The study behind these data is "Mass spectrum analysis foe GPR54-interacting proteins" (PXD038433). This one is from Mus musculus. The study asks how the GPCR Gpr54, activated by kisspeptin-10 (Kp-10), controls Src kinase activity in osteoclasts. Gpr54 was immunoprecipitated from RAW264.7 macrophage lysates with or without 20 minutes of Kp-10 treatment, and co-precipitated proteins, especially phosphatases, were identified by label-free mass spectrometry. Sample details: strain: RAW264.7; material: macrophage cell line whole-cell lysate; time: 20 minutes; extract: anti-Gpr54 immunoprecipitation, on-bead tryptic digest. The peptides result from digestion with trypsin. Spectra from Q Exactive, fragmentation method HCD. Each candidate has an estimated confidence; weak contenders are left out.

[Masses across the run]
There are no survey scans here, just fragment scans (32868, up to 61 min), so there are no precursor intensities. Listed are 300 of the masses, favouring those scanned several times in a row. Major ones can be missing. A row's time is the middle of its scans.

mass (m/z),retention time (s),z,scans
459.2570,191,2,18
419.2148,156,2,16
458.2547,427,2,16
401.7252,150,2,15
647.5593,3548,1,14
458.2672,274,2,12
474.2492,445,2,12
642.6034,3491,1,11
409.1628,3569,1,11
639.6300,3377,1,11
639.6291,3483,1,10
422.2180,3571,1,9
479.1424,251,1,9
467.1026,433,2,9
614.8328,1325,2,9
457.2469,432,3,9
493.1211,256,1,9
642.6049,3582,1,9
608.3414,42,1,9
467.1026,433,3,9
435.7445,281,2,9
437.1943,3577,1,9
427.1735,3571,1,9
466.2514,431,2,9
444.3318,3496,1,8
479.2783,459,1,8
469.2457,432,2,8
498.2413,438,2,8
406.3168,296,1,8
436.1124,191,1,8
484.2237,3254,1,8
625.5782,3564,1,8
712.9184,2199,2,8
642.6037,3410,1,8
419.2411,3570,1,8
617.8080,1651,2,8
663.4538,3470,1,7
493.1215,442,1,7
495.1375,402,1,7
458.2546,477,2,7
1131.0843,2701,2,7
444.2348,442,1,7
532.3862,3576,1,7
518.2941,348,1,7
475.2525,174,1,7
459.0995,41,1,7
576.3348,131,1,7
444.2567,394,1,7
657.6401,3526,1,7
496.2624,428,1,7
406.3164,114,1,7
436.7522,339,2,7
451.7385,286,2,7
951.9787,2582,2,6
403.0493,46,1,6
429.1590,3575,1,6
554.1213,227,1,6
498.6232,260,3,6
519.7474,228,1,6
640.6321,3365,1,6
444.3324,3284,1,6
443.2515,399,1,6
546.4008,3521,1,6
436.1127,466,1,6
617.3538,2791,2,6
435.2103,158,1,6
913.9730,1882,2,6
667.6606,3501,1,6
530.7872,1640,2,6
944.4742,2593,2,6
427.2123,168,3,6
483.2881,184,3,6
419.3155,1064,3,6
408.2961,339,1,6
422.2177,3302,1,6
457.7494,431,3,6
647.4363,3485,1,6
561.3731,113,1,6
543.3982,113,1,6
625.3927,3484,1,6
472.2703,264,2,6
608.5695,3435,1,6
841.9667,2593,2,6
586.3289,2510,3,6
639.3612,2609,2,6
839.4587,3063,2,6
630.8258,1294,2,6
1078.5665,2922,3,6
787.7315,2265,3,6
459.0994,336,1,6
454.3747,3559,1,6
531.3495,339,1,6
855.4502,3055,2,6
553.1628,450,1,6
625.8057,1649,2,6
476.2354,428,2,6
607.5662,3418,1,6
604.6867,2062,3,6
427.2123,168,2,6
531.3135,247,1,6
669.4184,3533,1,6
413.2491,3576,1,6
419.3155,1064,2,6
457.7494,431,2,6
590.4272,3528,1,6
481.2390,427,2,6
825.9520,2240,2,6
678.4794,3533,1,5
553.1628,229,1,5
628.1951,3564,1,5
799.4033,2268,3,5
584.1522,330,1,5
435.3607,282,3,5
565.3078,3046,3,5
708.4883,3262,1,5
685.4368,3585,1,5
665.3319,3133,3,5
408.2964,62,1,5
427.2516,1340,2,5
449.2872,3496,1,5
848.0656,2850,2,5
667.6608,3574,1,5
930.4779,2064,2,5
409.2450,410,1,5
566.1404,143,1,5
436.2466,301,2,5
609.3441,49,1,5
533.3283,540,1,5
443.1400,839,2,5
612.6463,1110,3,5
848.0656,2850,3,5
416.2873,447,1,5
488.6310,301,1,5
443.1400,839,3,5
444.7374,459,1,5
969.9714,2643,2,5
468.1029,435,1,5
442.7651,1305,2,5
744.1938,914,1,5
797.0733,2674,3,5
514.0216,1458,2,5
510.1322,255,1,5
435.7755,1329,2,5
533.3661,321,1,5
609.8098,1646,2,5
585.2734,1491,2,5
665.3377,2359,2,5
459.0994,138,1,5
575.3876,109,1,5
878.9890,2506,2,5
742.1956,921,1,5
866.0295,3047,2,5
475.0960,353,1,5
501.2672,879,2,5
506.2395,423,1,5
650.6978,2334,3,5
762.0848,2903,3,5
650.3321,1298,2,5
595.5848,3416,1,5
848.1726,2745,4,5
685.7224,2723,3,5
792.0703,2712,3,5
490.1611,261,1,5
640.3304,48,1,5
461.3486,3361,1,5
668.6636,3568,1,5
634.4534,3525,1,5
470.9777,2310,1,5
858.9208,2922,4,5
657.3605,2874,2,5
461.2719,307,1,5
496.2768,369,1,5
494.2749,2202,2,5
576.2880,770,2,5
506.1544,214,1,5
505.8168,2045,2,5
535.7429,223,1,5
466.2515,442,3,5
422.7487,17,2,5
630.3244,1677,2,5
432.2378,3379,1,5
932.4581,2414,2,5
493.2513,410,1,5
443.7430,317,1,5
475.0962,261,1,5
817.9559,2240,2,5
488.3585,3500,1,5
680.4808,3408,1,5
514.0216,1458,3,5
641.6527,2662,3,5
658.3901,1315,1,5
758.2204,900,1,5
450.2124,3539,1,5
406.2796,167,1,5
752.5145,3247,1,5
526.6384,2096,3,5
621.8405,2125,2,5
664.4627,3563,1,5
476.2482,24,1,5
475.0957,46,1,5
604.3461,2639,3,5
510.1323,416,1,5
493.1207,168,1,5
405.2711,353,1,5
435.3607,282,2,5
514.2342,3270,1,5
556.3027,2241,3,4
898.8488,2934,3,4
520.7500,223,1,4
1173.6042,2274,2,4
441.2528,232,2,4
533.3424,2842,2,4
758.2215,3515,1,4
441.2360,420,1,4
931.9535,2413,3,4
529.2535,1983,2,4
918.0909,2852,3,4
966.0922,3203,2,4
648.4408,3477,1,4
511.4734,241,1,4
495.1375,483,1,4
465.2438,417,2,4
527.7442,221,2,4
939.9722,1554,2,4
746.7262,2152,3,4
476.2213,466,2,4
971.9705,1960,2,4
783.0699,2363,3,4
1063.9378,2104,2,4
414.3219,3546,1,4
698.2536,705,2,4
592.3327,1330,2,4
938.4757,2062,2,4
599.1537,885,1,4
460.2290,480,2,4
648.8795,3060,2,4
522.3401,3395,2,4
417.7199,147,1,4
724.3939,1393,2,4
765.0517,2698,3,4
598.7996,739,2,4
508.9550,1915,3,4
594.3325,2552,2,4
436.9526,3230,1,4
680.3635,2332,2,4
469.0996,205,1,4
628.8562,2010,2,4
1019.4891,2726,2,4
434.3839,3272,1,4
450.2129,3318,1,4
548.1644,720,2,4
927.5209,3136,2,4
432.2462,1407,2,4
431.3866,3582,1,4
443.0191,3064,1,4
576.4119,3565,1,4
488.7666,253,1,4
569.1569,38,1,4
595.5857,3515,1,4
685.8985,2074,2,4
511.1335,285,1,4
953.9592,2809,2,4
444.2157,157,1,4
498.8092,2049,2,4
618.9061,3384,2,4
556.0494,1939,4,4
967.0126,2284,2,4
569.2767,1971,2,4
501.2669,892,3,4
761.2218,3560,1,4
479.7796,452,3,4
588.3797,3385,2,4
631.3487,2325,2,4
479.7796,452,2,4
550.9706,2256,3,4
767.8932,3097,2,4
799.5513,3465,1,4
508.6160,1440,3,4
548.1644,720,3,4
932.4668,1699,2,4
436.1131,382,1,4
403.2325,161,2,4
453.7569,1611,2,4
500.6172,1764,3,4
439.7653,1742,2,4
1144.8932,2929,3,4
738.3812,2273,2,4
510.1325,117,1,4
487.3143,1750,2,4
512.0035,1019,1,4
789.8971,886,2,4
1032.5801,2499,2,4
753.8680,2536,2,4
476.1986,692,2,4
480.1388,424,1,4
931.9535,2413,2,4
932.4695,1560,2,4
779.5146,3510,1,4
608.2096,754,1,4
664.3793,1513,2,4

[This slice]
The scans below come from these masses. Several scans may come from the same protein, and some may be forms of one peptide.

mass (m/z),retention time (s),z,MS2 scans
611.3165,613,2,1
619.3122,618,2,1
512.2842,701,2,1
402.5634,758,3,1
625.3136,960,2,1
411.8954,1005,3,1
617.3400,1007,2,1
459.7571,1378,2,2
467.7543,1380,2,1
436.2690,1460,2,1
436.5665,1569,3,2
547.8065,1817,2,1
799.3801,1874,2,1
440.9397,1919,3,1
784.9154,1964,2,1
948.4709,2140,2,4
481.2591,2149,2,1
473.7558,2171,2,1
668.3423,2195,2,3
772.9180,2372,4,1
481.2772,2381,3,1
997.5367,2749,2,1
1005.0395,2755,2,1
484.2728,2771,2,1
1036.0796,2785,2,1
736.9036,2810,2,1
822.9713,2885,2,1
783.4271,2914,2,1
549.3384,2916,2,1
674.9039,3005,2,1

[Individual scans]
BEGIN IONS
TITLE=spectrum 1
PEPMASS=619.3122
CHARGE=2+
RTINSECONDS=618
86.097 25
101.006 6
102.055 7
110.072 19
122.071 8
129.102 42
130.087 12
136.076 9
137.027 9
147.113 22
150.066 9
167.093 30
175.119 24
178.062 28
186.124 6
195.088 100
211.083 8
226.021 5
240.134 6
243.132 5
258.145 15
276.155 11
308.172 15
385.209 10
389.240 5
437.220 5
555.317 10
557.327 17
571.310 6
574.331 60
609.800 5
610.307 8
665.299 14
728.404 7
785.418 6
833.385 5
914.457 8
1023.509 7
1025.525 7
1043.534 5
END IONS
Top hit: GHLENNP(+15.99)ALEK
Certainty: medium
Peak labels: 147.113 = y1 | 276.155 = y2 | 389.240 = y3 | 1043.534 = y9 | 195.088 = b2 | 308.172 = b3 | 665.299 = b6 | 129.102 = y1-H2O | 130.087 = y1-NH3 | 258.145 = y2-H2O | 555.317 = y5-H2O | 1025.525 = y9-H2O | 167.093 = a2 | 610.307 = p-H2O^2 | 243.132 = int LE | 86.097 = L/I immonium | 102.055 = E immonium | 110.072 = H immonium

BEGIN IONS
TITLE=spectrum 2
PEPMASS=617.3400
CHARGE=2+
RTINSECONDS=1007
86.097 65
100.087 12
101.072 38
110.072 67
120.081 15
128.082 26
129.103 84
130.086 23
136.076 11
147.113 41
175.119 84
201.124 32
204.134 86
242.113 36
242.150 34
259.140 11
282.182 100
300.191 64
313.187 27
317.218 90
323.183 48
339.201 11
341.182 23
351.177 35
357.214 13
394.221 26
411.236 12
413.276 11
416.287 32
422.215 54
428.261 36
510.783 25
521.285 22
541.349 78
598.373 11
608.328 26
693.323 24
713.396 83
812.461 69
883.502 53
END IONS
Top hit: (+27.99)-KGHAVGDIPGVR
Certainty: low
Next best: K(+27.99)GHAVGDIPGVR (very low)
Localization is not certain.
Peak labels, taking the likeliest candidate: 175.119 = y1 | 428.261 = y4 | 541.349 = y5 | 713.396 = y7 | 812.461 = y8 | 883.502 = y9 | 510.783 = y10^2 | 351.177 = b3 | 422.215 = b4 | 521.285 = b5 | 693.323 = b7 | 411.236 = y4-NH3 | 129.103 = a1 | 323.183 = a3 | 394.221 = a4 | 608.328 = p-H2O^2 | 86.097 = L/I immonium | 110.072 = H immonium

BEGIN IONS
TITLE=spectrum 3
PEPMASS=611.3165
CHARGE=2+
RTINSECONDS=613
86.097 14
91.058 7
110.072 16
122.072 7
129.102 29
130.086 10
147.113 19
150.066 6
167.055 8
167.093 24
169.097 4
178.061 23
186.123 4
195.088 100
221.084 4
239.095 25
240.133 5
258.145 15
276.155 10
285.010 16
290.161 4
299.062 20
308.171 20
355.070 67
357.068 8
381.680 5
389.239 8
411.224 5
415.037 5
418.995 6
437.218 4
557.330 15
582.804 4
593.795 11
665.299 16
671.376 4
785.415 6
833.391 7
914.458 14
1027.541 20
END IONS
Top hit: GHLENNPALEK
Certainty: high
Peak labels: 147.113 = y1 | 276.155 = y2 | 389.239 = y3 | 557.330 = y5 | 671.376 = y6 | 785.415 = y7 | 914.458 = y8 | 1027.541 = y9 | 582.804 = y10^2 | 195.088 = b2 | 308.171 = b3 | 437.218 = b4 | 665.299 = b6 | 381.680 = b7^2 | 833.391 = b8 | 129.102 = y1-H2O | 130.086 = y1-NH3 | 258.145 = y2-H2O | 290.161 = b3-H2O | 167.093 = a2 | 169.097 = int PA | 411.224 = int PALE | 86.097 = L/I immonium | 110.072 = H immonium

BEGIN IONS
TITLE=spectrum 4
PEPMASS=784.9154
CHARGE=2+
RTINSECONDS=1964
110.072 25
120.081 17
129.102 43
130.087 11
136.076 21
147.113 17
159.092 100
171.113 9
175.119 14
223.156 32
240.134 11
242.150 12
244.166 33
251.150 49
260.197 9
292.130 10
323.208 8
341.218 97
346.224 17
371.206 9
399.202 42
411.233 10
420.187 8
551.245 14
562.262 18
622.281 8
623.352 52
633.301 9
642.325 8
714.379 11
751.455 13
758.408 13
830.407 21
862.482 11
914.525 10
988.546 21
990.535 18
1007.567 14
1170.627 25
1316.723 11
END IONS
Top hit: (+27.99)-LSWFQQKPGQPPK
Certainty: fairly high
Peak labels: 147.113 = y1 | 244.166 = y2 | 341.218 = y3 | 623.352 = y6 | 751.455 = y7 | 1007.567 = y9 | 714.379 = y12^2 | 562.262 = b4 | 129.102 = y1-H2O | 130.087 = y1-NH3 | 323.208 = y3-H2O | 862.482 = y8-NH3 | 990.535 = y9-NH3 | 411.233 = int QKPG | 120.081 = F immonium | 159.092 = W immonium

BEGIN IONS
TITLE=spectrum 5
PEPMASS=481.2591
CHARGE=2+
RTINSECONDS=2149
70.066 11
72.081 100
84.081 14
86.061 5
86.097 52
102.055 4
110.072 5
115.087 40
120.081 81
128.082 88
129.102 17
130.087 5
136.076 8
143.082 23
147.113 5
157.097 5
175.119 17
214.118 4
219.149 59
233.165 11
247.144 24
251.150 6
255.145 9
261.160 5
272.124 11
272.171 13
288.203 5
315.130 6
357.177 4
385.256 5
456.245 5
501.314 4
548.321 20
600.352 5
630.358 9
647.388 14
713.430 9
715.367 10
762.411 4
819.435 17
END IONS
Top hit: (+43.01)-VGDVYIPR
Certainty: fairly high
Peak labels: 175.119 = y1 | 272.171 = y2 | 385.256 = y3 | 548.321 = y4 | 647.388 = y5 | 762.411 = y6 | 819.435 = y7 | 143.082 = b1 | 315.130 = b3 | 255.145 = y2-NH3 | 630.358 = y5-NH3 | 115.087 = a1 | 272.124 = int GDV | 70.066 = P immonium | 72.081 = V immonium | 86.097 = L/I immonium | 136.076 = Y immonium

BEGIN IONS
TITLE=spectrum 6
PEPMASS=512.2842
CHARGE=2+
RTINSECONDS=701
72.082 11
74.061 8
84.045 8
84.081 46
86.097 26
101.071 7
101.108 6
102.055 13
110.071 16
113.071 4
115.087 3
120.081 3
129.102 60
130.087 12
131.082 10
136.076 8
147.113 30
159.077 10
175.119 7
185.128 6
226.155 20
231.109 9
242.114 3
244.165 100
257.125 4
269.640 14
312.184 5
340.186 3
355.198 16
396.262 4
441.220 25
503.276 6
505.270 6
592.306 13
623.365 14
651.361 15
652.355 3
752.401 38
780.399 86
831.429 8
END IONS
Top hit: (+27.99)-ARGQPLEPK
Certainty: medium
Peak labels: 147.113 = y1 | 244.165 = y2 | 441.220 = b4 | 269.640 = b5^2 | 651.361 = b6 | 780.399 = b7 | 129.102 = y1-H2O | 130.087 = y1-NH3 | 226.155 = y2-H2O | 355.198 = y3-H2O | 623.365 = a6 | 752.401 = a7 | 503.276 = p-H2O^2 | 340.186 = int PLE | 84.045 = E-H2O immonium | 84.081 = K-NH3 immonium | 86.097 = L/I immonium | 101.071 = Q immonium | 101.108 = K immonium | 102.055 = E immonium

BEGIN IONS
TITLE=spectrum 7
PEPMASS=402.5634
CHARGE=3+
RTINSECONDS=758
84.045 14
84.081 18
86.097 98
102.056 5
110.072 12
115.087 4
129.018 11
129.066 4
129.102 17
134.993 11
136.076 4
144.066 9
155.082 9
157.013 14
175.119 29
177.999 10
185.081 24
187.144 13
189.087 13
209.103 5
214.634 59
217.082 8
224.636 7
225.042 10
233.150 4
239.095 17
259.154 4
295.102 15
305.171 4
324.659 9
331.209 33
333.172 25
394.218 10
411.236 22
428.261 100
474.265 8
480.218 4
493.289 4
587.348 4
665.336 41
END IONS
Top hit: KGHAVGDIPGVR
Certainty: high
Peak labels: 175.119 = y1 | 331.209 = y3 | 428.261 = y4 | 214.634 = y4^2 | 394.218 = b4 | 493.289 = b5 | 665.336 = b7 | 333.172 = b7^2 | 411.236 = y4-NH3 | 305.171 = b3-H2O | 324.659 = b7-NH3^2 | 155.082 = int PG | 209.103 = int HA | 84.081 = K-NH3 immonium | 86.097 = L/I immonium | 110.072 = H immonium

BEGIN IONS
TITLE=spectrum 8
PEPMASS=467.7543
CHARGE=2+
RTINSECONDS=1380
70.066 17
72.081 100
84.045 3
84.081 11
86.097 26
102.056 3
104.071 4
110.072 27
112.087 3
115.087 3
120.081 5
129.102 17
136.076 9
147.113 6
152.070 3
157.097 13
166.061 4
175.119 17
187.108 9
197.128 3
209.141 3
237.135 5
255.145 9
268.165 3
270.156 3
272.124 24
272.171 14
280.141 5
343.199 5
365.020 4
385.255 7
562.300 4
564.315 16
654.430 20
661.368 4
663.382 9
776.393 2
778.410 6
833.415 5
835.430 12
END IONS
Top hit: unidentified

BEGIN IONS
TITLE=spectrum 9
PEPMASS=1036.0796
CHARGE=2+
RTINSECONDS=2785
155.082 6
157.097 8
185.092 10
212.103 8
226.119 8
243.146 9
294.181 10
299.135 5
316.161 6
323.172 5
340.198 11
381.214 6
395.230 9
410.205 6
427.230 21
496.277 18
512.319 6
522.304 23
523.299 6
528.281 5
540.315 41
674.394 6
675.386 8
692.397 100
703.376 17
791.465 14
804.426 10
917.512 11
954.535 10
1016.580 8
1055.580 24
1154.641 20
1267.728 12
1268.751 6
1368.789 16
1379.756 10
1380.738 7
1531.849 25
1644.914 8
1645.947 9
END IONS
Top hit: SPNKLYTLVTYVPVTTFK
Certainty: high
Peak labels: 294.181 = y2 | 395.230 = y3 | 496.277 = y4 | 692.397 = y6 | 791.465 = y7 | 954.535 = y8 | 1055.580 = y9 | 1154.641 = y10 | 1267.728 = y11 | 1368.789 = y12 | 1531.849 = y13 | 1644.914 = y14 | 185.092 = b2 | 299.135 = b3 | 427.230 = b4 | 540.315 = b5 | 703.376 = b6 | 804.426 = b7 | 917.512 = b8 | 1016.580 = b9 | 1379.756 = b12 | 674.394 = y6-H2O | 410.205 = b4-NH3 | 522.304 = b5-H2O | 157.097 = a2 | 512.319 = a5 | 675.386 = a6 | 212.103 = int PN | 243.146 = int NK | 340.198 = int PNK

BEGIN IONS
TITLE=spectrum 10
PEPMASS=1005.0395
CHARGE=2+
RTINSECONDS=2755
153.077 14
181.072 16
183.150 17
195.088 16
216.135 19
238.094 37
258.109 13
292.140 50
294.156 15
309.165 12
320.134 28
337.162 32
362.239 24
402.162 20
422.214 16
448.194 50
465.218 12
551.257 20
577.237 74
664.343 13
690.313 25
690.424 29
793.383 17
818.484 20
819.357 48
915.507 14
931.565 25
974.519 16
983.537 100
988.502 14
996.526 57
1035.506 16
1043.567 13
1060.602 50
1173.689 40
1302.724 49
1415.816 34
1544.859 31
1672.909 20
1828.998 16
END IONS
Top hit: (+43.01)-HGVQELEIELQSQLSKK
Certainty: fairly high
Peak labels: 362.239 = y3 | 690.424 = y6 | 818.484 = y7 | 931.565 = y8 | 1060.602 = y9 | 1173.689 = y10 | 1302.724 = y11 | 1415.816 = y12 | 1544.859 = y13 | 1672.909 = y14 | 1828.998 = y16 | 181.072 = b1 | 238.094 = b2 | 337.162 = b3 | 465.218 = b4 | 1043.567 = y9-NH3 | 448.194 = b4-NH3 | 577.237 = b5-NH3 | 690.313 = b6-NH3 | 819.357 = b7-NH3 | 153.077 = a1 | 309.165 = a3 | 996.526 = p-NH3^2 | 216.135 = int SK | 258.109 = int QE

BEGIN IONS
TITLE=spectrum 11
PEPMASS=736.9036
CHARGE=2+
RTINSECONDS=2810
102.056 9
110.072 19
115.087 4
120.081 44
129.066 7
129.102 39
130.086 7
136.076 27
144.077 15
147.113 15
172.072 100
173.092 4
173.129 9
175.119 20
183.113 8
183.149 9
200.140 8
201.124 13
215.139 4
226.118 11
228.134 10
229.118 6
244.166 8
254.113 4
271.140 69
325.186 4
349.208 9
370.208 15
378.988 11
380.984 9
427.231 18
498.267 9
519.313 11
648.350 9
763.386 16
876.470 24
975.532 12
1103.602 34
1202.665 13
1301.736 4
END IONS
Top hit: (+43.01)-QVVGAVIDEGLTTK
Certainty: fairly high
Peak labels: 147.113 = y1 | 349.208 = y3 | 519.313 = y5 | 648.350 = y6 | 763.386 = y7 | 876.470 = y8 | 975.532 = y9 | 1103.602 = y11 | 1202.665 = y12 | 1301.736 = y13 | 172.072 = b1 | 271.140 = b2 | 370.208 = b3 | 427.231 = b4 | 498.267 = b5 | 129.102 = y1-H2O | 130.086 = y1-NH3 | 254.113 = b2-NH3 | 144.077 = a1 | 129.066 = int GA | 201.124 = int ID-CO | 215.139 = int LT | 228.134 = int VGA | 229.118 = int ID | 102.056 = E immonium

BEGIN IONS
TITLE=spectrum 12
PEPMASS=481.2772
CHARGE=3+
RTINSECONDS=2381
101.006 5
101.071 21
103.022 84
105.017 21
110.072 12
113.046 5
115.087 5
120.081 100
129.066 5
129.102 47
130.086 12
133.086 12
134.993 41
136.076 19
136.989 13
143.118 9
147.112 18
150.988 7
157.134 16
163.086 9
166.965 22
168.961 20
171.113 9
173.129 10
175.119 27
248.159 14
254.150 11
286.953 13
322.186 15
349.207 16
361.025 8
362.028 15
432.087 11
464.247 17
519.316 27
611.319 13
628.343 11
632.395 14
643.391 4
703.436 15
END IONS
Top hit: KTSFFQALGITTK
Certainty: high
Peak labels: 147.112 = y1 | 248.159 = y2 | 349.207 = y3 | 519.316 = y5 | 632.395 = y6 | 703.436 = y7 | 464.247 = b4 | 611.319 = b5 | 129.102 = y1-H2O | 130.086 = y1-NH3 | 101.071 = Q immonium | 120.081 = F immonium

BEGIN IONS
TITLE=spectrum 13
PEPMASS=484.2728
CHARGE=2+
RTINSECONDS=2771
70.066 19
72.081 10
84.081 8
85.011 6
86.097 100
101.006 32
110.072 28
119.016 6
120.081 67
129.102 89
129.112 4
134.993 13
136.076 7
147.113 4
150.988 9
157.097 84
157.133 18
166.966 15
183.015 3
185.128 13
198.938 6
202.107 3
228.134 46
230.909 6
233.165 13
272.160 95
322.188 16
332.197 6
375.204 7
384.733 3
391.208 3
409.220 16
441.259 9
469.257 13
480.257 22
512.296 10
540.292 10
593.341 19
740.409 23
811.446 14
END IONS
Top hit: K(+27.99)AFLSAFR
Certainty: low
Next best: (+27.99)-KAFLSAFR (very low)
Localization is not certain.
Peak labels, taking the likeliest candidate: 322.188 = y2 | 480.257 = y4 | 593.341 = y5 | 740.409 = y6 | 811.446 = y7 | 228.134 = b2 | 375.204 = b3 | 129.102 = a1 | 272.160 = int LSA | 332.197 = int AFL | 86.097 = L/I immonium | 120.081 = F immonium | 129.112 = R immonium

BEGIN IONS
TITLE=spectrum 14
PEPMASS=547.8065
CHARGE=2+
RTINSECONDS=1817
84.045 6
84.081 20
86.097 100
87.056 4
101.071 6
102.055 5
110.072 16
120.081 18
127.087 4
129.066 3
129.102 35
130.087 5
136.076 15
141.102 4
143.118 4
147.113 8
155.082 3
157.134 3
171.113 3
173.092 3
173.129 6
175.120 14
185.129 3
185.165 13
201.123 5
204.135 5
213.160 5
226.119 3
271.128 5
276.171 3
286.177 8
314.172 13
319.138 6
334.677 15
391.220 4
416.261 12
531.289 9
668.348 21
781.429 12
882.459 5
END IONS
Top hit: no reliable match

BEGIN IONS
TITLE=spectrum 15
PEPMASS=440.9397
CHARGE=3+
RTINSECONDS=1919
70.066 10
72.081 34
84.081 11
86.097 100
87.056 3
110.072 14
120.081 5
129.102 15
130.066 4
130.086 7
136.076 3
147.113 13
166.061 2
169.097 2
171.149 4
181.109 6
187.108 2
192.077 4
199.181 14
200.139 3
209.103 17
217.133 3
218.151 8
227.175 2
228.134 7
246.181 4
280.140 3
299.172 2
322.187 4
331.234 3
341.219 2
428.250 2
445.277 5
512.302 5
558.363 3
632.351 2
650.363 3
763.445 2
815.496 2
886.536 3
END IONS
Top hit: LIAHAGSLLNLAK
Certainty: high
Peak labels: 147.113 = y1 | 218.151 = y2 | 331.234 = y3 | 445.277 = y4 | 558.363 = y5 | 815.496 = y8 | 886.536 = y9 | 512.302 = y10^2 | 227.175 = b2 | 650.363 = b7 | 763.445 = b8 | 129.102 = y1-H2O | 130.086 = y1-NH3 | 200.139 = y2-H2O | 428.250 = y4-NH3 | 632.351 = b7-H2O | 199.181 = a2 | 181.109 = int AH-CO | 209.103 = int AH | 228.134 = int LN | 280.140 = int AHA | 299.172 = int NLA | 322.187 = int IAH | 341.219 = int LLN | 84.081 = K-NH3 immonium | 86.097 = L/I immonium | 87.056 = N immonium | 110.072 = H immonium

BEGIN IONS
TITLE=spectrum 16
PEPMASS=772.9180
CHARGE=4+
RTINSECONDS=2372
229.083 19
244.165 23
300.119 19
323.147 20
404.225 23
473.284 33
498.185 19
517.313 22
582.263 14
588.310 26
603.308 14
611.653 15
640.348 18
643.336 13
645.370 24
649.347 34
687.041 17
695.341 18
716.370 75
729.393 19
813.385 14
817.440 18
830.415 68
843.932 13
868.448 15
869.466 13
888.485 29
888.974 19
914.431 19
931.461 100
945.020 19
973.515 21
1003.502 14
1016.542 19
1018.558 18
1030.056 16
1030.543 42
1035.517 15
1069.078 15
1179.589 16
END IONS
Top hit: NAHSTAISGLTFLHREPLLVTNGADNALR
Certainty: high
Peak labels: 473.284 = y4 | 588.310 = y5 | 716.370 = y7 | 830.415 = y8 | 931.461 = y9 | 888.485 = y16^2 | 945.020 = y17^2 | 1018.558 = y18^2 | 1069.078 = y19^2 | 323.147 = b3 | 582.263 = b6 | 695.341 = b7 | 868.448 = b16^2 | 611.653 = b17^3 | 973.515 = b18^2 | 649.347 = b18^3 | 1030.056 = b19^2 | 687.041 = b19^3 | 813.385 = y8-NH3 | 914.431 = y9-NH3 | 1035.517 = b11-H2O

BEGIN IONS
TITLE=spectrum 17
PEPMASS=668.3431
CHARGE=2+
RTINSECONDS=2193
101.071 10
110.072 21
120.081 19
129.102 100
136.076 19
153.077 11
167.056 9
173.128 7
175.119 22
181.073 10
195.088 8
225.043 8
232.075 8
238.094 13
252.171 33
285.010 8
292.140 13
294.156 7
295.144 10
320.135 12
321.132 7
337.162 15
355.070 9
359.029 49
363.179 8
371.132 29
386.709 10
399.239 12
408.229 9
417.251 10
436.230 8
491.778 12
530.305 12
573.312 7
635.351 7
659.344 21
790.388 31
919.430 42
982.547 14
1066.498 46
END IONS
Top hit: (+27.99)-IKFEMEQNLR
Certainty: fairly high
Peak labels: 175.119 = y1 | 530.305 = y4 | 659.344 = y5 | 790.388 = y6 | 919.430 = y7 | 1066.498 = y8 | 417.251 = b3 | 252.171 = b2-H2O | 399.239 = b3-H2O | 101.071 = Q immonium | 120.081 = F immonium

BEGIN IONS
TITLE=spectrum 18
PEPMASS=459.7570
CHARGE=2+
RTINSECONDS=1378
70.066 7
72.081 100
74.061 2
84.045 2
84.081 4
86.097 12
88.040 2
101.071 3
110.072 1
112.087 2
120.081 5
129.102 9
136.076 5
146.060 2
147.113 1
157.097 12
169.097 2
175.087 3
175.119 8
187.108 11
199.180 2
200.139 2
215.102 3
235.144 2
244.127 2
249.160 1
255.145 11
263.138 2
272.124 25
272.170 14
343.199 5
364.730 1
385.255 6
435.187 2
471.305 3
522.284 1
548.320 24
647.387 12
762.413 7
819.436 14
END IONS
Against scan 5, this peptide measures about 43.00 Da lighter. Recurring here: scan 5's y1, y2, y3, y4, y5, y6 and y7. Moved by the same mass: scan 5's b3 to 272.124.
Top hit: VGDVYIPR
Certainty: high
Peak labels: 175.119 = y1 | 272.170 = y2 | 385.255 = y3 | 548.320 = y4 | 647.387 = y5 | 762.413 = y6 | 819.436 = y7 | 157.097 = b2 | 272.124 = b3 | 255.145 = y2-NH3 | 129.102 = a2 | 244.127 = a3 | 187.108 = int DV-CO | 215.102 = int DV | 235.144 = int VY-CO | 263.138 = int VY | 435.187 = int GDVY | 70.066 = P immonium | 72.081 = V immonium | 86.097 = L/I immonium | 88.040 = D immonium | 112.087 = R-NH3 immonium | 136.076 = Y immonium

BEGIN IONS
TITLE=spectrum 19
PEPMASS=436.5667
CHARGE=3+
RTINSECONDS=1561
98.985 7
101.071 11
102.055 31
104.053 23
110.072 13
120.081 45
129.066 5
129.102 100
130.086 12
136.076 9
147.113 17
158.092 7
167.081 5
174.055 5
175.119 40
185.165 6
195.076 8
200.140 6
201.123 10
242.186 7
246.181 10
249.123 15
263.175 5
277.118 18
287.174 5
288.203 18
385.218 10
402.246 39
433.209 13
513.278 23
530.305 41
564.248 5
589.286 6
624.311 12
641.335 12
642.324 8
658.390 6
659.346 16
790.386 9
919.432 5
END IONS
Compared with scan 17, this peptide measures about 27.99 Da lighter. Shared peaks include that scan's y1, y4, y5, y6 and y7.
Top hit: IKFEMEQNLR
Certainty: high
Peak labels: 175.119 = y1 | 288.203 = y2 | 402.246 = y3 | 530.305 = y4 | 659.346 = y5 | 790.386 = y6 | 919.432 = y7 | 242.186 = b2 | 158.092 = y1-NH3 | 385.218 = y3-NH3 | 513.278 = y4-NH3 | 641.335 = y5-H2O | 642.324 = y5-NH3 | 589.286 = y9-NH3^2 | 249.123 = int FE-CO | 277.118 = int FE | 101.071 = Q immonium | 102.055 = E immonium | 104.053 = M immonium | 120.081 = F immonium

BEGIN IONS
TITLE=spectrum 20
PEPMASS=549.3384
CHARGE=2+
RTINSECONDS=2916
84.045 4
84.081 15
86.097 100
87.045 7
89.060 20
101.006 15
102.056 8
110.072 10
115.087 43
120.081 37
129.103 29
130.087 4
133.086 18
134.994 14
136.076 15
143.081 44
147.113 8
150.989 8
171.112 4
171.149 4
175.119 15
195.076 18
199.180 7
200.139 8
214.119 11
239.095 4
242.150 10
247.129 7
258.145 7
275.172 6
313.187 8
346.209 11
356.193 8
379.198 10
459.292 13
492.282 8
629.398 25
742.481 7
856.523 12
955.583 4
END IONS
Top hit: (+43.01)-VVNLGILAQK
Certainty: fairly high
Peak labels: 147.113 = y1 | 275.172 = y2 | 346.209 = y3 | 459.292 = y4 | 629.398 = y6 | 742.481 = y7 | 856.523 = y8 | 143.081 = b1 | 242.150 = b2 | 356.193 = b3 | 129.103 = y1-H2O | 130.087 = y1-NH3 | 258.145 = y2-NH3 | 115.087 = a1 | 171.112 = int LG | 214.119 = int VN | 313.187 = int LAQ | 84.045 = Q-NH3 immonium | 84.081 = K-NH3 immonium | 86.097 = L/I immonium

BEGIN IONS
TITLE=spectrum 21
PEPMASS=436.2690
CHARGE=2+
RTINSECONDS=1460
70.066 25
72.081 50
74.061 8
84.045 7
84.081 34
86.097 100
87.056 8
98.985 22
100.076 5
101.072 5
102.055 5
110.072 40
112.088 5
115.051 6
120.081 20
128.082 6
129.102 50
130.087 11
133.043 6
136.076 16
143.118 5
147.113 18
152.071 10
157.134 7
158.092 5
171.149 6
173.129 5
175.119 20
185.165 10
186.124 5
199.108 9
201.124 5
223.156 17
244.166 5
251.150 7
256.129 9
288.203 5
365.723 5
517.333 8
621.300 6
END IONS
Top hit: (+27.99)-LGGVIKEK
Certainty: medium
Peak labels: 147.113 = y1 | 517.333 = y4 | 365.723 = y7^2 | 199.108 = b2 | 256.129 = b3 | 129.102 = y1-H2O | 130.087 = y1-NH3 | 72.081 = V immonium | 84.045 = E-H2O immonium | 84.081 = K-NH3 immonium | 86.097 = L/I immonium | 102.055 = E immonium

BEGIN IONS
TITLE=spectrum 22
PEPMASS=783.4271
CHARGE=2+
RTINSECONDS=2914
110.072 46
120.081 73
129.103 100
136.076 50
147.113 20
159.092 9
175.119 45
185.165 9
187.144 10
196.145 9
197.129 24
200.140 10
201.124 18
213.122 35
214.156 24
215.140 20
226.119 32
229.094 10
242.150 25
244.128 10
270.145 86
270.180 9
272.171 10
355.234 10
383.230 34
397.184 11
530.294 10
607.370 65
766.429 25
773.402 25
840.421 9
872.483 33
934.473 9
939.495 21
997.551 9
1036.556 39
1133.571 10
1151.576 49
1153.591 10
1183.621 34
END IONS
Top hit: (+27.99)-ALGLFSNEVPHVVR
Certainty: very low
Peak labels: 175.119 = y1 | 607.370 = y5 | 1036.556 = y9 | 1183.621 = y10 | 213.122 = b2 | 270.145 = b3 | 383.230 = b4 | 530.294 = b5 | 242.150 = a3 | 355.234 = a4 | 197.129 = int VP | 110.072 = H immonium | 120.081 = F immonium

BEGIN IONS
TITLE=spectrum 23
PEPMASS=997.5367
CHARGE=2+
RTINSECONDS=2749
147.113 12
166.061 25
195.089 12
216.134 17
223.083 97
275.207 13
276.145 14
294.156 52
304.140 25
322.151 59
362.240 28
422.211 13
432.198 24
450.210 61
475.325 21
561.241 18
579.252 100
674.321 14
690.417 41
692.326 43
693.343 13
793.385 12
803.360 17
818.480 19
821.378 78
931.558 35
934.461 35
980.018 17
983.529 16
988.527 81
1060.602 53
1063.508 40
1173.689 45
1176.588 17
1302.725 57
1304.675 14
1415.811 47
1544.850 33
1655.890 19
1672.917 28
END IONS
Against scan 10, this peptide measures about 15.01 Da lighter. Recurring here: scan 10's y7, y8, y9, y10, y11, y12, y13 and y14. Shifted by that mass: scan 10's b1 to 166.061, b2 to 223.083, b3 to 322.151, b4 to 450.210.
Top hit: (+27.99)-HGVQELEIELQSQLSKK
Certainty: fairly high
Peak labels: 147.113 = y1 | 275.207 = y2 | 362.240 = y3 | 475.325 = y4 | 690.417 = y6 | 818.480 = y7 | 931.558 = y8 | 1060.602 = y9 | 1173.689 = y10 | 1302.725 = y11 | 1415.811 = y12 | 1544.850 = y13 | 1672.917 = y14 | 166.061 = b1 | 223.083 = b2 | 322.151 = b3 | 450.210 = b4 | 579.252 = b5 | 821.378 = b7 | 934.461 = b8 | 1063.508 = b9 | 1176.588 = b10 | 1655.890 = y14-NH3 | 304.140 = b3-H2O | 432.198 = b4-H2O | 561.241 = b5-H2O | 674.321 = b6-H2O | 195.089 = a2 | 294.156 = a3 | 793.385 = a7 | 988.527 = p-H2O^2 | 216.134 = int SK

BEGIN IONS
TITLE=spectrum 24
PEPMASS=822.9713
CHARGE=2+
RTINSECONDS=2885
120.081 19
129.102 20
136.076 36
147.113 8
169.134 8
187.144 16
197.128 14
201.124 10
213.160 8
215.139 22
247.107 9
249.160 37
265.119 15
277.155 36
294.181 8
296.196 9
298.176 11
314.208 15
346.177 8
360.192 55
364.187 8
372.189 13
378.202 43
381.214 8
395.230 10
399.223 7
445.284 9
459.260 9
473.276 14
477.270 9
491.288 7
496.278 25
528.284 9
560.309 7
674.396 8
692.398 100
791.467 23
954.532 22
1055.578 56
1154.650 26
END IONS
Relative to scan 9, this peptide measures about 426.22 Da lighter. The peaks in common include that scan's y2, y3, y4, y6, y7, y8, y9 and y10. Shifted by that mass: that scan's b6 to 277.155 (b2 here), b7 to 378.202 (b3 here), b8 to 491.288 (b4 here).
Top hit: LYTLVTYVPVTTFK
Certainty: high
Peak labels: 147.113 = y1 | 294.181 = y2 | 395.230 = y3 | 496.278 = y4 | 692.398 = y6 | 791.467 = y7 | 954.532 = y8 | 1055.578 = y9 | 1154.650 = y10 | 277.155 = b2 | 378.202 = b3 | 491.288 = b4 | 129.102 = y1-H2O | 360.192 = b3-H2O | 473.276 = b4-H2O | 249.160 = a2 | 169.134 = int VP-CO | 187.144 = int TL-CO | 197.128 = int VP | 201.124 = int VT | 213.160 = int LV | 215.139 = int TL | 247.107 = int YT-H2O | 265.119 = int YT | 296.196 = int VPV | 298.176 = int PVT | 314.208 = int TLV | 346.177 = int VTY-H2O | 364.187 = int VTY | 399.223 = int PVTT | 459.260 = int YVPV | 477.270 = int YTLV | 120.081 = F immonium | 136.076 = Y immonium

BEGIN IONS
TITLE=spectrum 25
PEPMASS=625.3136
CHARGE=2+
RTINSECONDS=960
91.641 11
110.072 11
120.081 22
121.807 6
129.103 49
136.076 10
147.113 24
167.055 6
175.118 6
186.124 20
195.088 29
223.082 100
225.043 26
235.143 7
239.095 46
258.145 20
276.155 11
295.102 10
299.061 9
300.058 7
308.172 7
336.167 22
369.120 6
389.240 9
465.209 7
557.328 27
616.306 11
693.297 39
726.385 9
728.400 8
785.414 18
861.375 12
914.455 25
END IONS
Relative to scan 3, this peptide measures about 27.99 Da heavier. Recurring here: scan 3's y1, y2, y3, y5, y7 and y8. Shifted by that mass: that scan's b2 to 223.082, b3 to 336.167, b4 to 465.209, b6 to 693.297.
Top hit: (+27.99)-GHLENNPALEK
Certainty: fairly high
Peak labels: 147.113 = y1 | 276.155 = y2 | 389.240 = y3 | 557.328 = y5 | 785.414 = y7 | 914.455 = y8 | 223.082 = b2 | 336.167 = b3 | 465.209 = b4 | 693.297 = b6 | 129.103 = y1-H2O | 258.145 = y2-H2O | 195.088 = a2 | 308.172 = a3 | 616.306 = p-H2O^2 | 110.072 = H immonium

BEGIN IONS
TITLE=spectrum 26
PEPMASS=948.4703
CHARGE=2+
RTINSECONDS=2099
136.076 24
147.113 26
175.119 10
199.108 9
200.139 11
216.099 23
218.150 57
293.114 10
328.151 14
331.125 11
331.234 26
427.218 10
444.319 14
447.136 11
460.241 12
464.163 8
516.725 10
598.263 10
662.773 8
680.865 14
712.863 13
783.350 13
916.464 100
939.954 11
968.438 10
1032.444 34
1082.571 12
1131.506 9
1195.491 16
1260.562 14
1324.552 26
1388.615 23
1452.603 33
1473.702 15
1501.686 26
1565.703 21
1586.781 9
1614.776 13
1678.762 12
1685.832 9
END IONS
Top hit: (+27.99)-TLNDM(+15.99)RQEYEQLIAK
Certainty: low
Next best: T(+27.99)LNDM(+15.99)RQEYEQLIAK (very low)
Localization is not certain.
Peak labels, taking the likeliest candidate: 147.113 = y1 | 218.150 = y2 | 331.234 = y3 | 444.319 = y4 | 712.863 = y11^2 | 1032.444 = b8 | 516.725 = b8^2 | 1195.491 = b9 | 598.263 = b9^2 | 1324.552 = b10 | 662.773 = b10^2 | 1452.603 = b11 | 1565.703 = b12 | 783.350 = b12^2 | 1678.762 = b13 | 200.139 = y2-H2O | 680.865 = y11-CH4SO^2 | 968.438 = b8-CH4SO | 1131.506 = b9-CH4SO | 1388.615 = b11-CH4SO | 1501.686 = b12-CH4SO | 1614.776 = b13-CH4SO | 916.464 = p-CH4SO^2 | 939.954 = p-NH3^2 | 293.114 = int EY | 136.076 = Y immonium

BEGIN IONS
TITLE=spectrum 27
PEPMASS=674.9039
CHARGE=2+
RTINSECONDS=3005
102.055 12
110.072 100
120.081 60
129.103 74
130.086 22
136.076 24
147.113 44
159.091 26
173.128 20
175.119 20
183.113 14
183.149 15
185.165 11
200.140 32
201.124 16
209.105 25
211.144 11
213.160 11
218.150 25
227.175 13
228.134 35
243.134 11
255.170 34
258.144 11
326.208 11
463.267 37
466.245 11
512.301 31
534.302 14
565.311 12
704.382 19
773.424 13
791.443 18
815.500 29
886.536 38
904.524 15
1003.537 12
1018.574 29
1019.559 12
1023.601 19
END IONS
Compared with scan 15, this peptide measures about 28.00 Da heavier. Shared peaks include that scan's y1, y2, y8, y9 and y10^2. Shifted by that mass: that scan's b2 to 255.170, b8 to 791.443.
Top hit: (+27.99)-LIAHAGSLLNLAK
Certainty: fairly high
Peak labels: 147.113 = y1 | 218.150 = y2 | 815.500 = y8 | 886.536 = y9 | 1023.601 = y10 | 512.301 = y10^2 | 255.170 = b2 | 326.208 = b3 | 463.267 = b4 | 534.302 = b5 | 791.443 = b8 | 904.524 = b9 | 1018.574 = b10 | 129.103 = y1-H2O | 130.086 = y1-NH3 | 200.140 = y2-H2O | 201.124 = y2-NH3 | 773.424 = b8-H2O | 227.175 = a2 | 209.105 = int AH | 228.134 = int LN | 258.144 = int GSL | 110.072 = H immonium

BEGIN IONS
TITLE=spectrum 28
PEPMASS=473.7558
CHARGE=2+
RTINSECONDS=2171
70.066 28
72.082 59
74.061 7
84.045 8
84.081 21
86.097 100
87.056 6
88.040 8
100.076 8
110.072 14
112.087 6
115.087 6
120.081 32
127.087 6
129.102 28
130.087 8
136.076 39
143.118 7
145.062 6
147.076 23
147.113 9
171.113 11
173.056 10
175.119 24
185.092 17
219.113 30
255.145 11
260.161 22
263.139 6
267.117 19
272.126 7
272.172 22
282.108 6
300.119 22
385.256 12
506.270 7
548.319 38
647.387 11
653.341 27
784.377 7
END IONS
Compared with scan 18, the neutral mass is about 28.00 Da heavier. The peaks in common include that scan's y1, y2, y3, y4 and y5. Shifted by that mass: that scan's b2 to 185.092, b3 to 300.119.
Top hit: (+27.99)-VGDVYIPR
Certainty: fairly high
Peak labels: 175.119 = y1 | 272.172 = y2 | 385.256 = y3 | 548.319 = y4 | 647.387 = y5 | 185.092 = b2 | 300.119 = b3 | 255.145 = y2-NH3 | 282.108 = b3-H2O | 100.076 = a1 | 272.126 = a3 | 145.062 = int GD-CO | 173.056 = int GD | 263.139 = int VY | 70.066 = P immonium | 72.082 = V immonium | 86.097 = L/I immonium | 88.040 = D immonium | 112.087 = R-NH3 immonium | 136.076 = Y immonium

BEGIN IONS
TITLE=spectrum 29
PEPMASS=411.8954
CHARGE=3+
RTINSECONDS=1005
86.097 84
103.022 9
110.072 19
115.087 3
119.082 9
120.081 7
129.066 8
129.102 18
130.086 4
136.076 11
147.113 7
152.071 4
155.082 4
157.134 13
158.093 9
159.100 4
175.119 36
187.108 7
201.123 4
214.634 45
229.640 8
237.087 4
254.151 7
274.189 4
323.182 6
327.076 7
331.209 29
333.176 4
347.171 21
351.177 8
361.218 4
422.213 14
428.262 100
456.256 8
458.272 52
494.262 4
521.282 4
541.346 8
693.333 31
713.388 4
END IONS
Top hit: (+27.99)-KGHAVGDIPGVR
Certainty: low
Peak labels: 175.119 = y1 | 274.189 = y2 | 331.209 = y3 | 428.262 = y4 | 214.634 = y4^2 | 541.346 = y5 | 713.388 = y7 | 351.177 = b3 | 422.213 = b4 | 521.282 = b5 | 693.333 = b7 | 347.171 = b7^2 | 158.093 = y1-NH3 | 129.102 = a1 | 323.182 = a3 | 155.082 = int PG | 254.151 = int PGV | 86.097 = L/I immonium | 110.072 = H immonium

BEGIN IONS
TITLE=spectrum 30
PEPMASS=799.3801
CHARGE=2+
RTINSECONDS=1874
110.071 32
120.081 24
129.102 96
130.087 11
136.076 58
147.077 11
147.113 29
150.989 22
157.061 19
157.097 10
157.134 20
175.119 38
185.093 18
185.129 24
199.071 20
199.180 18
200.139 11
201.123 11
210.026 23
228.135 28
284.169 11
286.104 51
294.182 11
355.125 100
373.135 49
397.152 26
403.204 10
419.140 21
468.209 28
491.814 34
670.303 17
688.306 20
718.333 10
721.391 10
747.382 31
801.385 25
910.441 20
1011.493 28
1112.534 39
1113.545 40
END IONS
Top hit: (+27.99)-GAESITTYTFNTHK
Certainty: fairly high
Peak labels: 147.113 = y1 | 284.169 = y2 | 747.382 = y6 | 910.441 = y7 | 1011.493 = y8 | 1112.534 = y9 | 157.061 = b2 | 286.104 = b3 | 373.135 = b4 | 688.306 = b7 | 129.102 = y1-H2O | 130.087 = y1-NH3 | 355.125 = b4-H2O | 468.209 = b5-H2O | 670.303 = b7-H2O | 201.123 = int SI | 110.071 = H immonium | 120.081 = F immonium | 136.076 = Y immonium | 1113.545 = y9 M+1

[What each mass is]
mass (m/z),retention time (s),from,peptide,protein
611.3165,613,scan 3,GHLENNPALEK,Rplp0
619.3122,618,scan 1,GHLENNP(+15.99)ALEK (uncertain),"Rplp0, if the peptide is right"
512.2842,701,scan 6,(+27.99)-ARGQPLEPK (uncertain),-
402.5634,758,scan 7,KGHAVGDIPGVR,Rps23
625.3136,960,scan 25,(+27.99)-GHLENNPALEK,Rplp0
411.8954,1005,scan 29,(+27.99)-KGHAVGDIPGVR (only a guess),"Rps23, if the peptide is right"
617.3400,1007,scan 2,(+27.99)-KGHAVGDIPGVR (uncertain),"Rps23, if the peptide is right"
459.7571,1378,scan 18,VGDVYIPR,Srsf2
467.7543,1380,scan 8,no label,-
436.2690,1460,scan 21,(+27.99)-LGGVIKEK (uncertain),"Nop58, if the peptide is right"
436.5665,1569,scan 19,IKFEMEQNLR,"KRT9 of Homo sapiens (or a close relative), a contaminant"
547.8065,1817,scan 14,no label,-
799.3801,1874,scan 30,(+27.99)-GAESITTYTFNTHK,Cenpv
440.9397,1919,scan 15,LIAHAGSLLNLAK,Nop58
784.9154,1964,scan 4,(+27.99)-LSWFQQKPGQPPK,-
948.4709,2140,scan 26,(+27.99)-TLNDM(+15.99)RQEYEQLIAK (uncertain),"KRT9 of Homo sapiens (or a close relative), a contaminant, if the peptide is right"
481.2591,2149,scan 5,(+43.01)-VGDVYIPR,Srsf2
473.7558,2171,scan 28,(+27.99)-VGDVYIPR,Srsf2
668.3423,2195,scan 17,(+27.99)-IKFEMEQNLR,"KRT9 of Homo sapiens (or a close relative), a contaminant"
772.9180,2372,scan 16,NAHSTAISGLTFLHREPLLVTNGADNALR,Wdr36
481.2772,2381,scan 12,KTSFFQALGITTK,Rplp0
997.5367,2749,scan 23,(+27.99)-HGVQELEIELQSQLSKK,"KRT9 of Homo sapiens (or a close relative), a contaminant"
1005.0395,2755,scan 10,(+43.01)-HGVQELEIELQSQLSKK,"KRT9 of Homo sapiens (or a close relative), a contaminant"
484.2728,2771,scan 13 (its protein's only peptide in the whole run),K(+27.99)AFLSAFR (site uncertain),Npy2r (rests on one peptide)
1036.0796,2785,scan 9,SPNKLYTLVTYVPVTTFK,Rpl31
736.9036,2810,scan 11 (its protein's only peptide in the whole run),(+43.01)-QVVGAVIDEGLTTK,Uncharacterized protein C11orf98 homolog (Q9D937) (rests on one peptide)
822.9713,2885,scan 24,LYTLVTYVPVTTFK,Rpl31
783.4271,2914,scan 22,(+27.99)-ALGLFSNEVPHVVR (only a guess),"Wdr36, if the peptide is right"
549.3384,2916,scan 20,(+43.01)-VVNLGILAQK,Wdr36
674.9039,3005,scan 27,(+27.99)-LIAHAGSLLNLAK,Nop58

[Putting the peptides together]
- Scans 3, 12 and 25: 2 peptides of Large ribosomal subunit protein uL10 (Rplp0, P14869). These scans cover residues 67-77 and 134-146 of its 317 residues. Scan 1 may belong here too.
- Scans 9 and 24: 2 peptides of Large ribosomal subunit protein eL31 (Rpl31, P62900). These scans cover residues 98-115 of its 125 residues.
- Scans 10, 17, 19 and 23: 2 peptides of Keratin, type I cytoskeletal 9 (KRT9, P35527, Homo sapiens), a common contaminant. These scans cover residues 241-250 and 375-391 of its 623 residues. Scan 26 may belong here too.
- Scans 16 and 20: 2 peptides of WD repeat domain 36 (Wdr36, Q3TAQ9). These scans cover residues 277-305 and 763-772 of its 899 residues. Scan 22 may belong here too.